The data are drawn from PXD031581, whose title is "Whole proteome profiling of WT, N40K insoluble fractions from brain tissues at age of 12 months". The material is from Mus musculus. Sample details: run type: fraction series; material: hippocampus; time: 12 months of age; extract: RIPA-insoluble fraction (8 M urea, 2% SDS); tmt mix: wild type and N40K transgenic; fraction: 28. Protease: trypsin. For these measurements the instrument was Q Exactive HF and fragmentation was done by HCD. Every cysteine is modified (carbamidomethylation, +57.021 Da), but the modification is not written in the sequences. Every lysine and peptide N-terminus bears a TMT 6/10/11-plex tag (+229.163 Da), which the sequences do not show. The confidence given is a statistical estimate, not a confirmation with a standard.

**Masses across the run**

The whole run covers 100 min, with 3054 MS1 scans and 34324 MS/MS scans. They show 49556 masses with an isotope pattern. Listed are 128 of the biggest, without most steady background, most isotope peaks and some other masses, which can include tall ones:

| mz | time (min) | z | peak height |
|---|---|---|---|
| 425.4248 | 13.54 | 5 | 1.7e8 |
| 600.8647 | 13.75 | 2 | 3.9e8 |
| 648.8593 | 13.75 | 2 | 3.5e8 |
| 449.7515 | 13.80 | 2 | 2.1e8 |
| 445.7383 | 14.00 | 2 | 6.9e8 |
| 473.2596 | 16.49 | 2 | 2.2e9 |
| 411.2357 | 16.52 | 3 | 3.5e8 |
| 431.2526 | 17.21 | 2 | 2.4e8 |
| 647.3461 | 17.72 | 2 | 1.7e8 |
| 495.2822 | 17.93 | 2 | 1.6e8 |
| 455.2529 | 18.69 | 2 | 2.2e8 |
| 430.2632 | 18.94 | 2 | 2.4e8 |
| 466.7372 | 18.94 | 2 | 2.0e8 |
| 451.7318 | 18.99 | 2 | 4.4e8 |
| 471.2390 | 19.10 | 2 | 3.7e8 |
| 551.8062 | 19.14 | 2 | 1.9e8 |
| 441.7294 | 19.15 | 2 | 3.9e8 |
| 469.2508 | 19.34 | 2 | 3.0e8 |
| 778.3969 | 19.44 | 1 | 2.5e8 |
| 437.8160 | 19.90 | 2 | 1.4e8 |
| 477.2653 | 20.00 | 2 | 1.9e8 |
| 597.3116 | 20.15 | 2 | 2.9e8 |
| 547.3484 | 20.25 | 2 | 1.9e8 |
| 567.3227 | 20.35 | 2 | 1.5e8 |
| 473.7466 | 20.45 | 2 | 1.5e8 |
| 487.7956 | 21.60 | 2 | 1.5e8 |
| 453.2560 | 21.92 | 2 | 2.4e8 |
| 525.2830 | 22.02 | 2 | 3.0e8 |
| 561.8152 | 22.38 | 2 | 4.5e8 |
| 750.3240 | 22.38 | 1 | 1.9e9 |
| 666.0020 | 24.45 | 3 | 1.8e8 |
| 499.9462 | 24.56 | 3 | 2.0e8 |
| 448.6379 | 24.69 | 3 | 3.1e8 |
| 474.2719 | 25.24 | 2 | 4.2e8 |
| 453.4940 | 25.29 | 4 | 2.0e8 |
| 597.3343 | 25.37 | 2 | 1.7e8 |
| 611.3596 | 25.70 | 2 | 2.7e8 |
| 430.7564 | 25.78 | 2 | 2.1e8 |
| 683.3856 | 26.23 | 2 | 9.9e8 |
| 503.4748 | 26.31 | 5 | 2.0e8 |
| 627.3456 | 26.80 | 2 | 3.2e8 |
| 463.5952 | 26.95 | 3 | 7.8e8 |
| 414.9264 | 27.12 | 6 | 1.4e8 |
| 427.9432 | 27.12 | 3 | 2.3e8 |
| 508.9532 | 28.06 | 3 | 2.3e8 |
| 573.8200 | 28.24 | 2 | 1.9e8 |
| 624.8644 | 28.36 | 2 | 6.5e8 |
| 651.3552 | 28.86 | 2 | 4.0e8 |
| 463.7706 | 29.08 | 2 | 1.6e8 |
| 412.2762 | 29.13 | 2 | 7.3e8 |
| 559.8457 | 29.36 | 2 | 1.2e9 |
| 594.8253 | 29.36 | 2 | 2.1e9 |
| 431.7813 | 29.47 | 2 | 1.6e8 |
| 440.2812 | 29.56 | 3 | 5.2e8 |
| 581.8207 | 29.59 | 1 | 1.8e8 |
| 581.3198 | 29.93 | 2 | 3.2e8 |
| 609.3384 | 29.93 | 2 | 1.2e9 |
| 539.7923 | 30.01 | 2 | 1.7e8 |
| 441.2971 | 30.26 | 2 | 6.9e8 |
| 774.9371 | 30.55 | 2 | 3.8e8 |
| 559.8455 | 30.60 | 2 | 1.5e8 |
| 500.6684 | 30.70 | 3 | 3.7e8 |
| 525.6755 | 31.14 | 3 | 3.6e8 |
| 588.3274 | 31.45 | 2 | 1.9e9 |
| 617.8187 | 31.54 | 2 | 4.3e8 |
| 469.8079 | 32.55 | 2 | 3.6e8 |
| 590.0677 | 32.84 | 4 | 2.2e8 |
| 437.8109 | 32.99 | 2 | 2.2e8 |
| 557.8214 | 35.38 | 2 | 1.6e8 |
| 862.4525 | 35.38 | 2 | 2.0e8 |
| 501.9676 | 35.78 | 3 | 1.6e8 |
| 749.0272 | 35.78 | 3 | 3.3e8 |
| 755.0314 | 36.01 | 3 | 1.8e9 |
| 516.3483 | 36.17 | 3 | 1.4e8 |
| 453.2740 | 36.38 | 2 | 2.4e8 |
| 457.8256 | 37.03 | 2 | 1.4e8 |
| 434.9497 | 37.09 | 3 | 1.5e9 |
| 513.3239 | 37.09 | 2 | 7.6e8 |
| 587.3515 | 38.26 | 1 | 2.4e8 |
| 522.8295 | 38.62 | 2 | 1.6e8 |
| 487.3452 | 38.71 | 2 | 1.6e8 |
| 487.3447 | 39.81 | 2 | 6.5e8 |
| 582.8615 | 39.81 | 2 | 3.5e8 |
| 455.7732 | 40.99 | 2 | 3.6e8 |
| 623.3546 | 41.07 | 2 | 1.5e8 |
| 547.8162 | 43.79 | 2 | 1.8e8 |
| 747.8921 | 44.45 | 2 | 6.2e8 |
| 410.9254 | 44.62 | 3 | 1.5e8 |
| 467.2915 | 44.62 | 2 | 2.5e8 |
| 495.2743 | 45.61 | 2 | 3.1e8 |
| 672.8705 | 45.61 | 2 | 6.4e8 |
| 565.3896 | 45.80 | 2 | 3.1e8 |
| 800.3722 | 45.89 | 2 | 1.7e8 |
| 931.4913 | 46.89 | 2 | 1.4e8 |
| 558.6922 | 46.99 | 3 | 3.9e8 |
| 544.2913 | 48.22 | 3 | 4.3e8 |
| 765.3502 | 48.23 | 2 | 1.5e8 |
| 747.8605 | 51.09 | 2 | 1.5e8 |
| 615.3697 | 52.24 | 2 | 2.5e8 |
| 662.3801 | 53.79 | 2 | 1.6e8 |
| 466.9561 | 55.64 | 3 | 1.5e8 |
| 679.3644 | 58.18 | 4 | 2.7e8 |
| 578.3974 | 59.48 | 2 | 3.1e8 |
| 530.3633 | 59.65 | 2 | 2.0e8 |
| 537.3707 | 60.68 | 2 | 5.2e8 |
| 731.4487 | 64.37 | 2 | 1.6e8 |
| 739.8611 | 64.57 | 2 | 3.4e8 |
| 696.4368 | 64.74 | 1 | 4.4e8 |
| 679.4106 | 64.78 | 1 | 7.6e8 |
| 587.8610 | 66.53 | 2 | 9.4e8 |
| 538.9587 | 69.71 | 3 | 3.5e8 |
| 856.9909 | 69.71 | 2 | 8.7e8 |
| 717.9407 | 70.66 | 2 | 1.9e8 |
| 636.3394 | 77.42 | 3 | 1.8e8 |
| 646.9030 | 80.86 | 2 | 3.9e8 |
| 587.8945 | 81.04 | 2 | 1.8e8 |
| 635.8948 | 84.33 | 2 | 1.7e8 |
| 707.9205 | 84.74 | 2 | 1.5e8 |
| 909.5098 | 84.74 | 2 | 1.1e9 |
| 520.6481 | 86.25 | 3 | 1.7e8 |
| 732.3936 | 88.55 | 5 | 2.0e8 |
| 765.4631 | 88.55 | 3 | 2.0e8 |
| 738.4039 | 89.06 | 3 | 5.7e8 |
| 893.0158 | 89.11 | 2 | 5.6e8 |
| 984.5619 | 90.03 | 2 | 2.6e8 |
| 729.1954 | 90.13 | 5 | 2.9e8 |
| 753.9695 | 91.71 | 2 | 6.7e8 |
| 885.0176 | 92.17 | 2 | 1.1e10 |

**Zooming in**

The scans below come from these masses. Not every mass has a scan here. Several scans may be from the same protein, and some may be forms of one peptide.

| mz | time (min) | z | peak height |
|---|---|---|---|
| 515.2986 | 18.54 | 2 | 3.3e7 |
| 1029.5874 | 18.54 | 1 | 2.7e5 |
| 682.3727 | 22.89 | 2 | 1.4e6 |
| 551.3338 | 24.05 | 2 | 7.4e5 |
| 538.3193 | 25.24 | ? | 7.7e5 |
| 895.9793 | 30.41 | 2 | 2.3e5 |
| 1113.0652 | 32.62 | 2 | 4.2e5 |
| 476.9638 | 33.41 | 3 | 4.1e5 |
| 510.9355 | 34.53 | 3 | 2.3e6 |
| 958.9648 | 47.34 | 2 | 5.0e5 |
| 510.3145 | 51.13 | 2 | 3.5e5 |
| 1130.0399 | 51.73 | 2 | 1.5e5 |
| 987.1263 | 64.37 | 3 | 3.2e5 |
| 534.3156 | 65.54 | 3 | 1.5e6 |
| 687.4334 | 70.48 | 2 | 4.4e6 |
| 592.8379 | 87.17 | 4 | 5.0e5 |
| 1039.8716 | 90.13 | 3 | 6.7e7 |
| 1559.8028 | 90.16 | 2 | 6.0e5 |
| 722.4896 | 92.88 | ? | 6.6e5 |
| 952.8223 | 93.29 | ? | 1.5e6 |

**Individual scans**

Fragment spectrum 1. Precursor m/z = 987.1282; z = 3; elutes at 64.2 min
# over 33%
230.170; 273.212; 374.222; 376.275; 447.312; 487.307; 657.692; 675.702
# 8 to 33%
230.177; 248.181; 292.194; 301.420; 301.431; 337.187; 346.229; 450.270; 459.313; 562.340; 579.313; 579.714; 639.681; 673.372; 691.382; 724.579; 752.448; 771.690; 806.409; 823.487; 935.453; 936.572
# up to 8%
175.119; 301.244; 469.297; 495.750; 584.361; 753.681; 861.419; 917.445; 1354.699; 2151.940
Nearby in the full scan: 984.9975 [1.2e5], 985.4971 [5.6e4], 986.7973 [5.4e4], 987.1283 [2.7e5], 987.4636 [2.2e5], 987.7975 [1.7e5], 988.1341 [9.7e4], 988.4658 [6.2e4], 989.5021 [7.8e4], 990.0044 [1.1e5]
Candidate sequences: unidentified

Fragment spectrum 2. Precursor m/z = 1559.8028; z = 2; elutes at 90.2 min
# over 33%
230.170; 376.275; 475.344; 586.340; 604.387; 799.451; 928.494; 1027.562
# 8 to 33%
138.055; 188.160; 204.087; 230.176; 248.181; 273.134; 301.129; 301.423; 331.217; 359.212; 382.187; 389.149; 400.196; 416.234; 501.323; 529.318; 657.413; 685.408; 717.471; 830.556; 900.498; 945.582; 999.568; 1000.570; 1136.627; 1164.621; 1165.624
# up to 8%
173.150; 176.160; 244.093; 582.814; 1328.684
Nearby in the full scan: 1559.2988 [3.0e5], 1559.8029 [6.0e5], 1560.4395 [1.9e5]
Candidate sequences:
  EGLGVNEVHYVDNQDCIDLIEVK at M+2 (prob. 0.70)
  EGLGVNEVHYVDN(deam)QDCIDLIEVK at M+1 (prob. 0.20)
  EGLGVNEVHYVDNQ(deam)DCIDLIEVK at M+1 (prob. 0.10)
The extra dalton could be deamidation or an isotope peak.
Peak assignments for the first candidate:
  376.275 y1
  475.344 y2
  604.387 y3
  717.471 y4
  830.556 y5
  945.582 y6
  359.212 b1
  416.234 b2
  529.318 b3
  586.340 b4
  685.408 b5
  799.451 b6
  928.494 b7
  1027.562 b8
  1164.621 b9
  331.217 a1
  501.323 a3
  657.413 a5
  900.498 a7
  999.568 a8
  1136.627 a9
  244.093 int NE
  273.134 int HY-CO
  301.129 int HY
  389.149 int DCI
  400.196 int VHY
  230.170 intact tag
  1000.570 a8 M+1
  1165.624 b9 M+1

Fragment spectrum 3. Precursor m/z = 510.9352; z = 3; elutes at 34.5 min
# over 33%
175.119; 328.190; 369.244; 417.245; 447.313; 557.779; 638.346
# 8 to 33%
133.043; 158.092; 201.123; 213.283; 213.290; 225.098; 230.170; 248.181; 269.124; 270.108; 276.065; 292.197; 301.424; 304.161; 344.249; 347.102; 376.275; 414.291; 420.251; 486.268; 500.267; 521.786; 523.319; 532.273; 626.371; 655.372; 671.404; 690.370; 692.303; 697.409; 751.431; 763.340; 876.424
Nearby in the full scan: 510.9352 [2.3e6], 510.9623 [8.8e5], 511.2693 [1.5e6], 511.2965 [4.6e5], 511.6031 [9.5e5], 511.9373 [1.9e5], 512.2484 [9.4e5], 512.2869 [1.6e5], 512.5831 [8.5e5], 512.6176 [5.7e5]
Candidate sequences:
  RPGDLACDLER (prob. 0.99)
Peak assignments:
  175.119 y1
  304.161 y2
  417.245 y3
  532.273 y4
  692.303 y5
  763.340 y6
  876.424 y7
  655.372 b4
  328.190 b4++
  420.251 b6++
  500.267 b7++
  557.779 b8++
  158.092 y1-NH3
  523.319 b3-NH3
  638.346 b4-NH3
  751.431 b5-NH3
  270.108 int PGD
  276.065 int CD
  347.102 int ACD
  133.043 imm C(cam)
  230.170 intact tag

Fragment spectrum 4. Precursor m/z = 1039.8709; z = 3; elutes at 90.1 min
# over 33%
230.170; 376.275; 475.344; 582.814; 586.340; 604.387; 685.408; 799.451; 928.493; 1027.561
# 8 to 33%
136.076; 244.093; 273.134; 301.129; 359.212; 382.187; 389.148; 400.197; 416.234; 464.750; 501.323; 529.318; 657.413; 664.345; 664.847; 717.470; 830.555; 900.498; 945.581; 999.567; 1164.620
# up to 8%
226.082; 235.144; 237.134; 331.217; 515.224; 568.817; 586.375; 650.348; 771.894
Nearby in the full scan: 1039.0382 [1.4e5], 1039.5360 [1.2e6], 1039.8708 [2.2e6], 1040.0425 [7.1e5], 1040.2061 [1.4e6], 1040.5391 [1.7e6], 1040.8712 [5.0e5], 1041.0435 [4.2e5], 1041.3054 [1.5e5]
Candidate sequences:
  EGLGVNEVHYVDNQDCIDLIEVK at M+1 (prob. 0.70)
  EGLGVNEVHYVDN(deam)QDCIDLIEVK (prob. 0.10)
  EGLGVNEVHYVDNQ(deam)DCIDLIEVK (prob. 0.05)
Peak assignments for the first candidate:
  376.275 y1
  475.344 y2
  604.387 y3
  717.470 y4
  830.555 y5
  945.581 y6
  359.212 b1
  416.234 b2
  529.318 b3
  586.340 b4
  685.408 b5
  799.451 b6
  928.493 b7
  1027.561 b8
  1164.620 b9
  582.814 b9++
  664.345 b10++
  586.375 y3-H2O
  331.217 a1
  501.323 a3
  657.413 a5
  900.498 a7
  999.567 a8
  226.082 int NE-H2O
  237.134 int VH
  244.093 int NE
  273.134 int HY-CO
  301.129 int HY
  389.148 int DCI
  400.197 int VHY
  515.224 int HYVD
  136.076 imm Y
  230.170 intact tag
  664.847 b10++ M+1

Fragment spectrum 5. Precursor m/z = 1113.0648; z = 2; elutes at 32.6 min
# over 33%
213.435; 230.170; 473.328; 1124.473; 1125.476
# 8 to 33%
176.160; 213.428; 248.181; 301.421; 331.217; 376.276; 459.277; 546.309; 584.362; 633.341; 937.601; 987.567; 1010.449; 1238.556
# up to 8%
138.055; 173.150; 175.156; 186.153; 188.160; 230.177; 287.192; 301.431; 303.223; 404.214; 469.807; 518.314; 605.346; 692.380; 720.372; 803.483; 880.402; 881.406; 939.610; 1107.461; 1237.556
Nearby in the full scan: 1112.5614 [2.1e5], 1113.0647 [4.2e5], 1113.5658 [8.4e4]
Candidate sequences: not identified

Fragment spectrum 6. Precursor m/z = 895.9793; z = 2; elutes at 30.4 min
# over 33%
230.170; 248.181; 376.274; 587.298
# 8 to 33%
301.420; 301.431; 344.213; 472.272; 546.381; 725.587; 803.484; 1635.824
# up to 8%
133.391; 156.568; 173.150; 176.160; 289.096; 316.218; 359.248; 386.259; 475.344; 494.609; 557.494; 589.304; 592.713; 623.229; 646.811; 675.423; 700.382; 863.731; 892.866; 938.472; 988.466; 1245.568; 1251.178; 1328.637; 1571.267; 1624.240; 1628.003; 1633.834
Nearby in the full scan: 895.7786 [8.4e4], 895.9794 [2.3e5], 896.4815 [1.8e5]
Candidate sequences:
  NQDLCQQEAVK (prob. 0.99)
Peak assignments:
  376.274 y1
  475.344 y2
  546.381 y3
  675.423 y4
  803.484 y5
  344.213 b1
  472.272 b2
  587.298 b3
  700.382 b4
  988.466 b6
  1245.568 b8
  359.248 y1-NH3
  316.218 a1
  289.096 int CQ
  230.170 intact tag

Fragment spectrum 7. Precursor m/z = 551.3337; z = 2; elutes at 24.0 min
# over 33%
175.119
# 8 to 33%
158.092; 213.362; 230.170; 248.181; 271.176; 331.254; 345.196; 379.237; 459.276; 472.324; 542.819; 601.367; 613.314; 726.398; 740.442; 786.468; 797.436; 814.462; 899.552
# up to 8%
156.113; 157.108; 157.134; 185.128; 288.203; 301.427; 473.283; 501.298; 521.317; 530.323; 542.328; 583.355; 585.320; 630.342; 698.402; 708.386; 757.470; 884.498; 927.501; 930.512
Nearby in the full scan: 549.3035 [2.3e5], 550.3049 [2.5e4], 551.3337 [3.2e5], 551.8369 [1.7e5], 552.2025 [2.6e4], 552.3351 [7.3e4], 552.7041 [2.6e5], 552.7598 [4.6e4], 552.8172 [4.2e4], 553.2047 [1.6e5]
Candidate sequences:
  DRELALR (prob. 0.99)
Peak assignments:
  175.119 y1
  288.203 y2
  472.324 y4
  601.367 y5
  757.470 y6
  379.237 y6++
  345.196 b1
  501.298 b2
  630.342 b3
  814.462 b5
  157.108 y1-H2O
  158.092 y1-NH3
  271.176 y2-NH3
  583.355 y5-H2O
  740.442 y6-NH3
  613.314 b3-NH3
  726.398 b4-NH3
  797.436 b5-NH3
  786.468 a5
  542.328 prec-H2O++
  542.819 prec-NH3++
  157.134 int LA-CO
  185.128 int LA
  230.170 intact tag

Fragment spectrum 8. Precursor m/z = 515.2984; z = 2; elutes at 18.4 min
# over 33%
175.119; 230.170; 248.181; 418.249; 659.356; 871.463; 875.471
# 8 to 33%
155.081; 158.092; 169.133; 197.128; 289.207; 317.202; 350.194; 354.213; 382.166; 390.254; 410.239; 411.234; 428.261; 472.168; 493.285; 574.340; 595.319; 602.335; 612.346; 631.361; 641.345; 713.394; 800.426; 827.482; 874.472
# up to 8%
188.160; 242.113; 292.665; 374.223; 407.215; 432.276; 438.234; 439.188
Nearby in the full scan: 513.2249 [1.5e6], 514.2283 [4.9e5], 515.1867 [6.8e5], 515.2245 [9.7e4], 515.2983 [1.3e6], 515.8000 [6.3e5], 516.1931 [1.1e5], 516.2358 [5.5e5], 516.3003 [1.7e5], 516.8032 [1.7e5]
Candidate sequences:
  STPSGPVR (prob. 0.99)
Peak assignments:
  175.119 y1
  428.261 y4
  612.346 y6
  713.394 y7
  317.202 b1
  418.249 b2
  602.335 b4
  659.356 b5
  158.092 y1-NH3
  354.213 y3-NH3
  411.234 y4-NH3
  595.319 y6-NH3
  641.345 b5-H2O
  289.207 a1
  390.254 a2
  574.340 a4
  631.361 a5
  155.081 int GP
  169.133 int PV-CO
  197.128 int PV
  242.113 int PSG
  438.234 int PSGPV
  230.170 intact tag

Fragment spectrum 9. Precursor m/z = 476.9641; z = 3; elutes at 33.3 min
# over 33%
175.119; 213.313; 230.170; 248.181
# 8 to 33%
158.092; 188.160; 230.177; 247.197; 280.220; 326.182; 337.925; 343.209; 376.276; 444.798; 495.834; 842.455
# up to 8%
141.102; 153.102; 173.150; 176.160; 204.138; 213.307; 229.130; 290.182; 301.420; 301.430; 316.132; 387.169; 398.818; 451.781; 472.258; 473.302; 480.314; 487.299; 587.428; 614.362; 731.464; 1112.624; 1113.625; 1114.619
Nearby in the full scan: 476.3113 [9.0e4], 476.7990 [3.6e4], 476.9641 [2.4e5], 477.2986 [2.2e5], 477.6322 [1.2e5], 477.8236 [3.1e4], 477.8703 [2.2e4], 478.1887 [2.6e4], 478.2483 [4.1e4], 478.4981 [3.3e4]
Candidate sequences:
  KPMSAIPAR (prob. 0.99)
Peak assignments:
  175.119 y1
  343.209 y3
  614.362 y6
  842.455 y8
  587.428 b1
  451.781 b4++
  487.299 b5++
  158.092 y1-NH3
  229.130 y2-NH3
  326.182 y3-NH3
  316.132 int PMS
  387.169 int PMSA
  230.170 intact tag

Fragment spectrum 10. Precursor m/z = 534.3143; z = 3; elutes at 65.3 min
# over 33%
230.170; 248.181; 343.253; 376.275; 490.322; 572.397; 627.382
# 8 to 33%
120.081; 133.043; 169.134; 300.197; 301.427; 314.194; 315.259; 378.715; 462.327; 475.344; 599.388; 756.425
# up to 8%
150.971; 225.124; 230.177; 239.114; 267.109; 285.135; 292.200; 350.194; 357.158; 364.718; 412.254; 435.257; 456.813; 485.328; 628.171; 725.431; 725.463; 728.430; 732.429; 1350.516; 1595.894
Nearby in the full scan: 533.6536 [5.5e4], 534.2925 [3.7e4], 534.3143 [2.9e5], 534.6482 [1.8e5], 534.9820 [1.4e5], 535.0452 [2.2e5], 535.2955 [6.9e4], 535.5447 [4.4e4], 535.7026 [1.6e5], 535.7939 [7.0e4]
Candidate sequences:
  LFHELCPVK (prob. 0.99)
Peak assignments:
  376.275 y1
  475.344 y2
  572.397 y3
  732.429 y4
  343.253 b1
  490.322 b2
  627.382 b3
  314.194 b3++
  756.425 b4
  378.715 b4++
  435.257 b5++
  315.259 a1
  462.327 a2
  599.388 a3
  728.430 a4
  239.114 int HE-CO
  267.109 int HE
  285.135 int FH
  357.158 int CPV
  120.081 imm F
  133.043 imm C(cam)
  230.170 intact tag

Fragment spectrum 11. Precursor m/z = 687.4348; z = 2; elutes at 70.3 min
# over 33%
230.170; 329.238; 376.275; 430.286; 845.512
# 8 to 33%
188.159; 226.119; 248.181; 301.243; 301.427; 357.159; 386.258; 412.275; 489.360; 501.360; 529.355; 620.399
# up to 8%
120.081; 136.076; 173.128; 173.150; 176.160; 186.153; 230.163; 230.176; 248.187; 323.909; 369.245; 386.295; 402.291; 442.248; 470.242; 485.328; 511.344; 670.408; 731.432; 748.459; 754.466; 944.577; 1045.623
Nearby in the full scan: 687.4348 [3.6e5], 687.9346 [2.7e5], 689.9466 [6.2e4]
Candidate sequences:
  VTVPQMIK (prob. 0.99)
Peak assignments:
  376.275 y1
  489.360 y2
  620.399 y3
  748.459 y4
  845.512 y5
  944.577 y6
  1045.623 y7
  329.238 b1
  430.286 b2
  529.355 b3
  754.466 b5
  731.432 y4-NH3
  412.275 b2-H2O
  511.344 b3-H2O
  301.243 a1
  402.291 a2
  501.360 a3
  226.119 int PQ
  357.159 int PQM
  470.242 int PQMI
  230.170 intact tag

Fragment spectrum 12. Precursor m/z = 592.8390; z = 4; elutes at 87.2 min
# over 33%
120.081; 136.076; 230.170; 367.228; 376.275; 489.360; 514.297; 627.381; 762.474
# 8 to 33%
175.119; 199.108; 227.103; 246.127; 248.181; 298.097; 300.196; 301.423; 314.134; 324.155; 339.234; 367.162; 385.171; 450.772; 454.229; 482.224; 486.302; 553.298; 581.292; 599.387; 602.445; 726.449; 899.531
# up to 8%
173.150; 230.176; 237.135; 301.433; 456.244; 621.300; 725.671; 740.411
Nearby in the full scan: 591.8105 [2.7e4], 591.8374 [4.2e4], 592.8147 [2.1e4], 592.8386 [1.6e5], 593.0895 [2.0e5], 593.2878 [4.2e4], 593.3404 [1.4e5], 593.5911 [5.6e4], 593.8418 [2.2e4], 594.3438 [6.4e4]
Candidate sequences:
  HFIVYPPESAVHCILK (prob. 0.99)
Peak assignments:
  376.275 y1
  489.360 y2
  602.445 y3
  762.474 y4
  899.531 y5
  740.411 y11++
  367.228 b1
  514.297 b2
  627.381 b3
  726.449 b4
  339.234 a1
  486.302 a2
  599.387 a3
  199.108 int PE-CO
  227.103 int PE
  237.135 int VH
  298.097 int HC
  314.134 int PES
  324.155 int PPE
  385.171 int PESA
  482.224 int PPESA
  581.292 int PPESAV
  621.300 int PESAVH
  120.081 imm F
  136.076 imm Y
  230.170 intact tag

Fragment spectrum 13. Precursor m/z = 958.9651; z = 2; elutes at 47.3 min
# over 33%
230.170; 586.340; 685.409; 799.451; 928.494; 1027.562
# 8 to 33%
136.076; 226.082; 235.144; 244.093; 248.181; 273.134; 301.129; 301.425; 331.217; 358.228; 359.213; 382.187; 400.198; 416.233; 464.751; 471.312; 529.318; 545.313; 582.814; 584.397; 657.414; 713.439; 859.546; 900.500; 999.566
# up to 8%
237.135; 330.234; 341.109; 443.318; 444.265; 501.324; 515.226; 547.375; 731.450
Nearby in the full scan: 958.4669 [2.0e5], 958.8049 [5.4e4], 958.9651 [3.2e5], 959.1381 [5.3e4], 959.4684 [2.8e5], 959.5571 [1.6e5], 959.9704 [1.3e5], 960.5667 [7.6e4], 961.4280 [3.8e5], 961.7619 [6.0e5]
Candidate sequences:
  EGLGVNEVHYVDNQD (prob. 0.99)
Peak assignments:
  359.213 b1
  416.233 b2
  529.318 b3
  586.340 b4
  685.409 b5
  799.451 b6
  928.494 b7
  1027.562 b8
  582.814 b9++
  244.093 y2-H2O
  331.217 a1
  501.324 a3
  657.414 a5
  900.500 a7
  999.566 a8
  237.135 int VH
  273.134 int HY-CO
  301.129 int HY
  400.198 int VHY
  515.226 int HYVD
  136.076 imm Y
  230.170 intact tag

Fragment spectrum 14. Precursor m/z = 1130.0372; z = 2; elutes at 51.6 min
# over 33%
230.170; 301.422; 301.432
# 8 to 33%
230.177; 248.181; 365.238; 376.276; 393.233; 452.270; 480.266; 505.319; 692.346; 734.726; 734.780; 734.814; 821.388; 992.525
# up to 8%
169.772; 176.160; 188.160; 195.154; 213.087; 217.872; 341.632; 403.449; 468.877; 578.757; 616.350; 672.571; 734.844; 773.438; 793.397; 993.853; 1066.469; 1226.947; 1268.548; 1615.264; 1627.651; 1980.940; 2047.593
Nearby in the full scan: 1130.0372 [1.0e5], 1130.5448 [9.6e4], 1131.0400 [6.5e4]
Candidate sequences:
  YSPDEMNNSPNFEEK (prob. 0.99)
Peak assignments:
  376.276 y1
  505.319 y2
  992.525 y6
  393.233 b1
  480.266 b2
  692.346 b4
  821.388 b5
  1066.469 b7
  616.350 y3-H2O
  365.238 a1
  452.270 a2
  793.397 a5
  230.170 intact tag

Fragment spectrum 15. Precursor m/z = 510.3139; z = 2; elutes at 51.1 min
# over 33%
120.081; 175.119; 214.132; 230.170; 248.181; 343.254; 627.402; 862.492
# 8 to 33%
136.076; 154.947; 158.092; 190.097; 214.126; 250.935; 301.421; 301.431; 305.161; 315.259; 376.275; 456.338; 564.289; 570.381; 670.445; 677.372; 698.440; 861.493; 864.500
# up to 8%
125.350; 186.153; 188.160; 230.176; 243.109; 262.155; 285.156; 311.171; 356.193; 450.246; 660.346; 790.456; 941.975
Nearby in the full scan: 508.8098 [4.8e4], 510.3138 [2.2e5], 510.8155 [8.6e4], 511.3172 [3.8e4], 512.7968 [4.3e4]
Candidate sequences:
  ILNGAFR (prob. 0.99)
Peak assignments:
  175.119 y1
  450.246 y4
  564.289 y5
  677.372 y6
  343.254 b1
  456.338 b2
  570.381 b3
  627.402 b4
  698.440 b5
  158.092 y1-NH3
  305.161 y2-NH3
  660.346 y6-NH3
  315.259 a1
  670.445 a5
  243.109 int NGA
  285.156 int LNG
  356.193 int LNGA
  120.081 imm F
  230.170 intact tag

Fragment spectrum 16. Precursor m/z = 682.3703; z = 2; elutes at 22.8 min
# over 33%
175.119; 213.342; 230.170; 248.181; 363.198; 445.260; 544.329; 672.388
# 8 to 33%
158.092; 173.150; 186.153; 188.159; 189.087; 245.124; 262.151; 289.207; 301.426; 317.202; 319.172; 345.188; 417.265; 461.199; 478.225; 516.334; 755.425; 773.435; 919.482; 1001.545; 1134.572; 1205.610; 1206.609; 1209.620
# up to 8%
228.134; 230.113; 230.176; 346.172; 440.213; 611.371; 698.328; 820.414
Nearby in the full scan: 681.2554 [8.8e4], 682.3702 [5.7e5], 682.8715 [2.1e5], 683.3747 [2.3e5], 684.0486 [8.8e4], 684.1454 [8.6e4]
Candidate sequences:
  SQVQTIDTSR (prob. 0.99)
Peak assignments:
  175.119 y1
  262.151 y2
  363.198 y3
  478.225 y4
  820.414 y7
  919.482 y8
  317.202 b1
  445.260 b2
  544.329 b3
  672.388 b4
  773.435 b5
  1001.545 b7
  158.092 y1-NH3
  245.124 y2-NH3
  345.188 y3-H2O
  346.172 y3-NH3
  461.199 y4-NH3
  755.425 b5-H2O
  289.207 a1
  417.265 a2
  516.334 a3
  189.087 int TS
  228.134 int QV
  230.113 int QT
  230.170 intact tag

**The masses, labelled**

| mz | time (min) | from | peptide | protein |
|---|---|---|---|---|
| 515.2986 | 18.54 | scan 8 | STPSGPVR | Rbmxl1 |
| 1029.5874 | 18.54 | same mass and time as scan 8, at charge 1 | STPSGPVR | Rbmxl1 |
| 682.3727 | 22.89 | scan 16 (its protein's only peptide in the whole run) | SQVQTIDTSR | Myrip (rests on one peptide) |
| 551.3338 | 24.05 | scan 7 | DRELALR | Myo6 |
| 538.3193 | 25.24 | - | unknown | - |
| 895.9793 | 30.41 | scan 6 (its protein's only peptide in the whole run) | NQDLCQQEAVK | Pdia5 (rests on one peptide) |
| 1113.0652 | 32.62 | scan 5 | unknown | - |
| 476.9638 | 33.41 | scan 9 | KPMSAIPAR | Rasgrf1 |
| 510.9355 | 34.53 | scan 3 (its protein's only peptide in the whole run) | RPGDLACDLER | Stard3 (rests on one peptide) |
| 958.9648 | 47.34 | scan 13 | EGLGVNEVHYVDNQD | Myo6 |
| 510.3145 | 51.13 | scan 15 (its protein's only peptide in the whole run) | ILNGAFR | Phf2 (rests on one peptide) |
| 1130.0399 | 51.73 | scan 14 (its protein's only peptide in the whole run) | YSPDEMNNSPNFEEK | Gse1 (rests on one peptide) |
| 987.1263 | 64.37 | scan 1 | unknown | - |
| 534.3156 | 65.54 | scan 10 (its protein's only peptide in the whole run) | LFHELCPVK | Dnajc16 (rests on one peptide) |
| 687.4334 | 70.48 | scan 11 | VTVPQMIK | Rasgrf1 |
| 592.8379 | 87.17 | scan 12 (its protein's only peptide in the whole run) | HFIVYPPESAVHCILK | Arhgap23 (rests on one peptide) |
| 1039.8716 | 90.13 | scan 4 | EGLGVNEVHYVDNQDCIDLIEVK at M+1 (modification uncertain) | Myo6 |
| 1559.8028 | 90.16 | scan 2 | EGLGVNEVHYVDNQDCIDLIEVK at M+2 (uncertain) | Myo6 |
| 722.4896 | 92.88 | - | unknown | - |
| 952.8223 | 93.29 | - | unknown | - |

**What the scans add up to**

- Scans 2, 4, 7 and 13: 3 peptides of Unconventional myosin-VI (Myo6, Q64331). These scans cover residues 499-521 and 1009-1015 of its 1262 residues.
- Scans 9 and 11: 2 peptides of Ras-specific guanine nucleotide-releasing factor 1 (Rasgrf1, P27671). These scans cover residues 606-613 and 688-696 of its 1262 residues.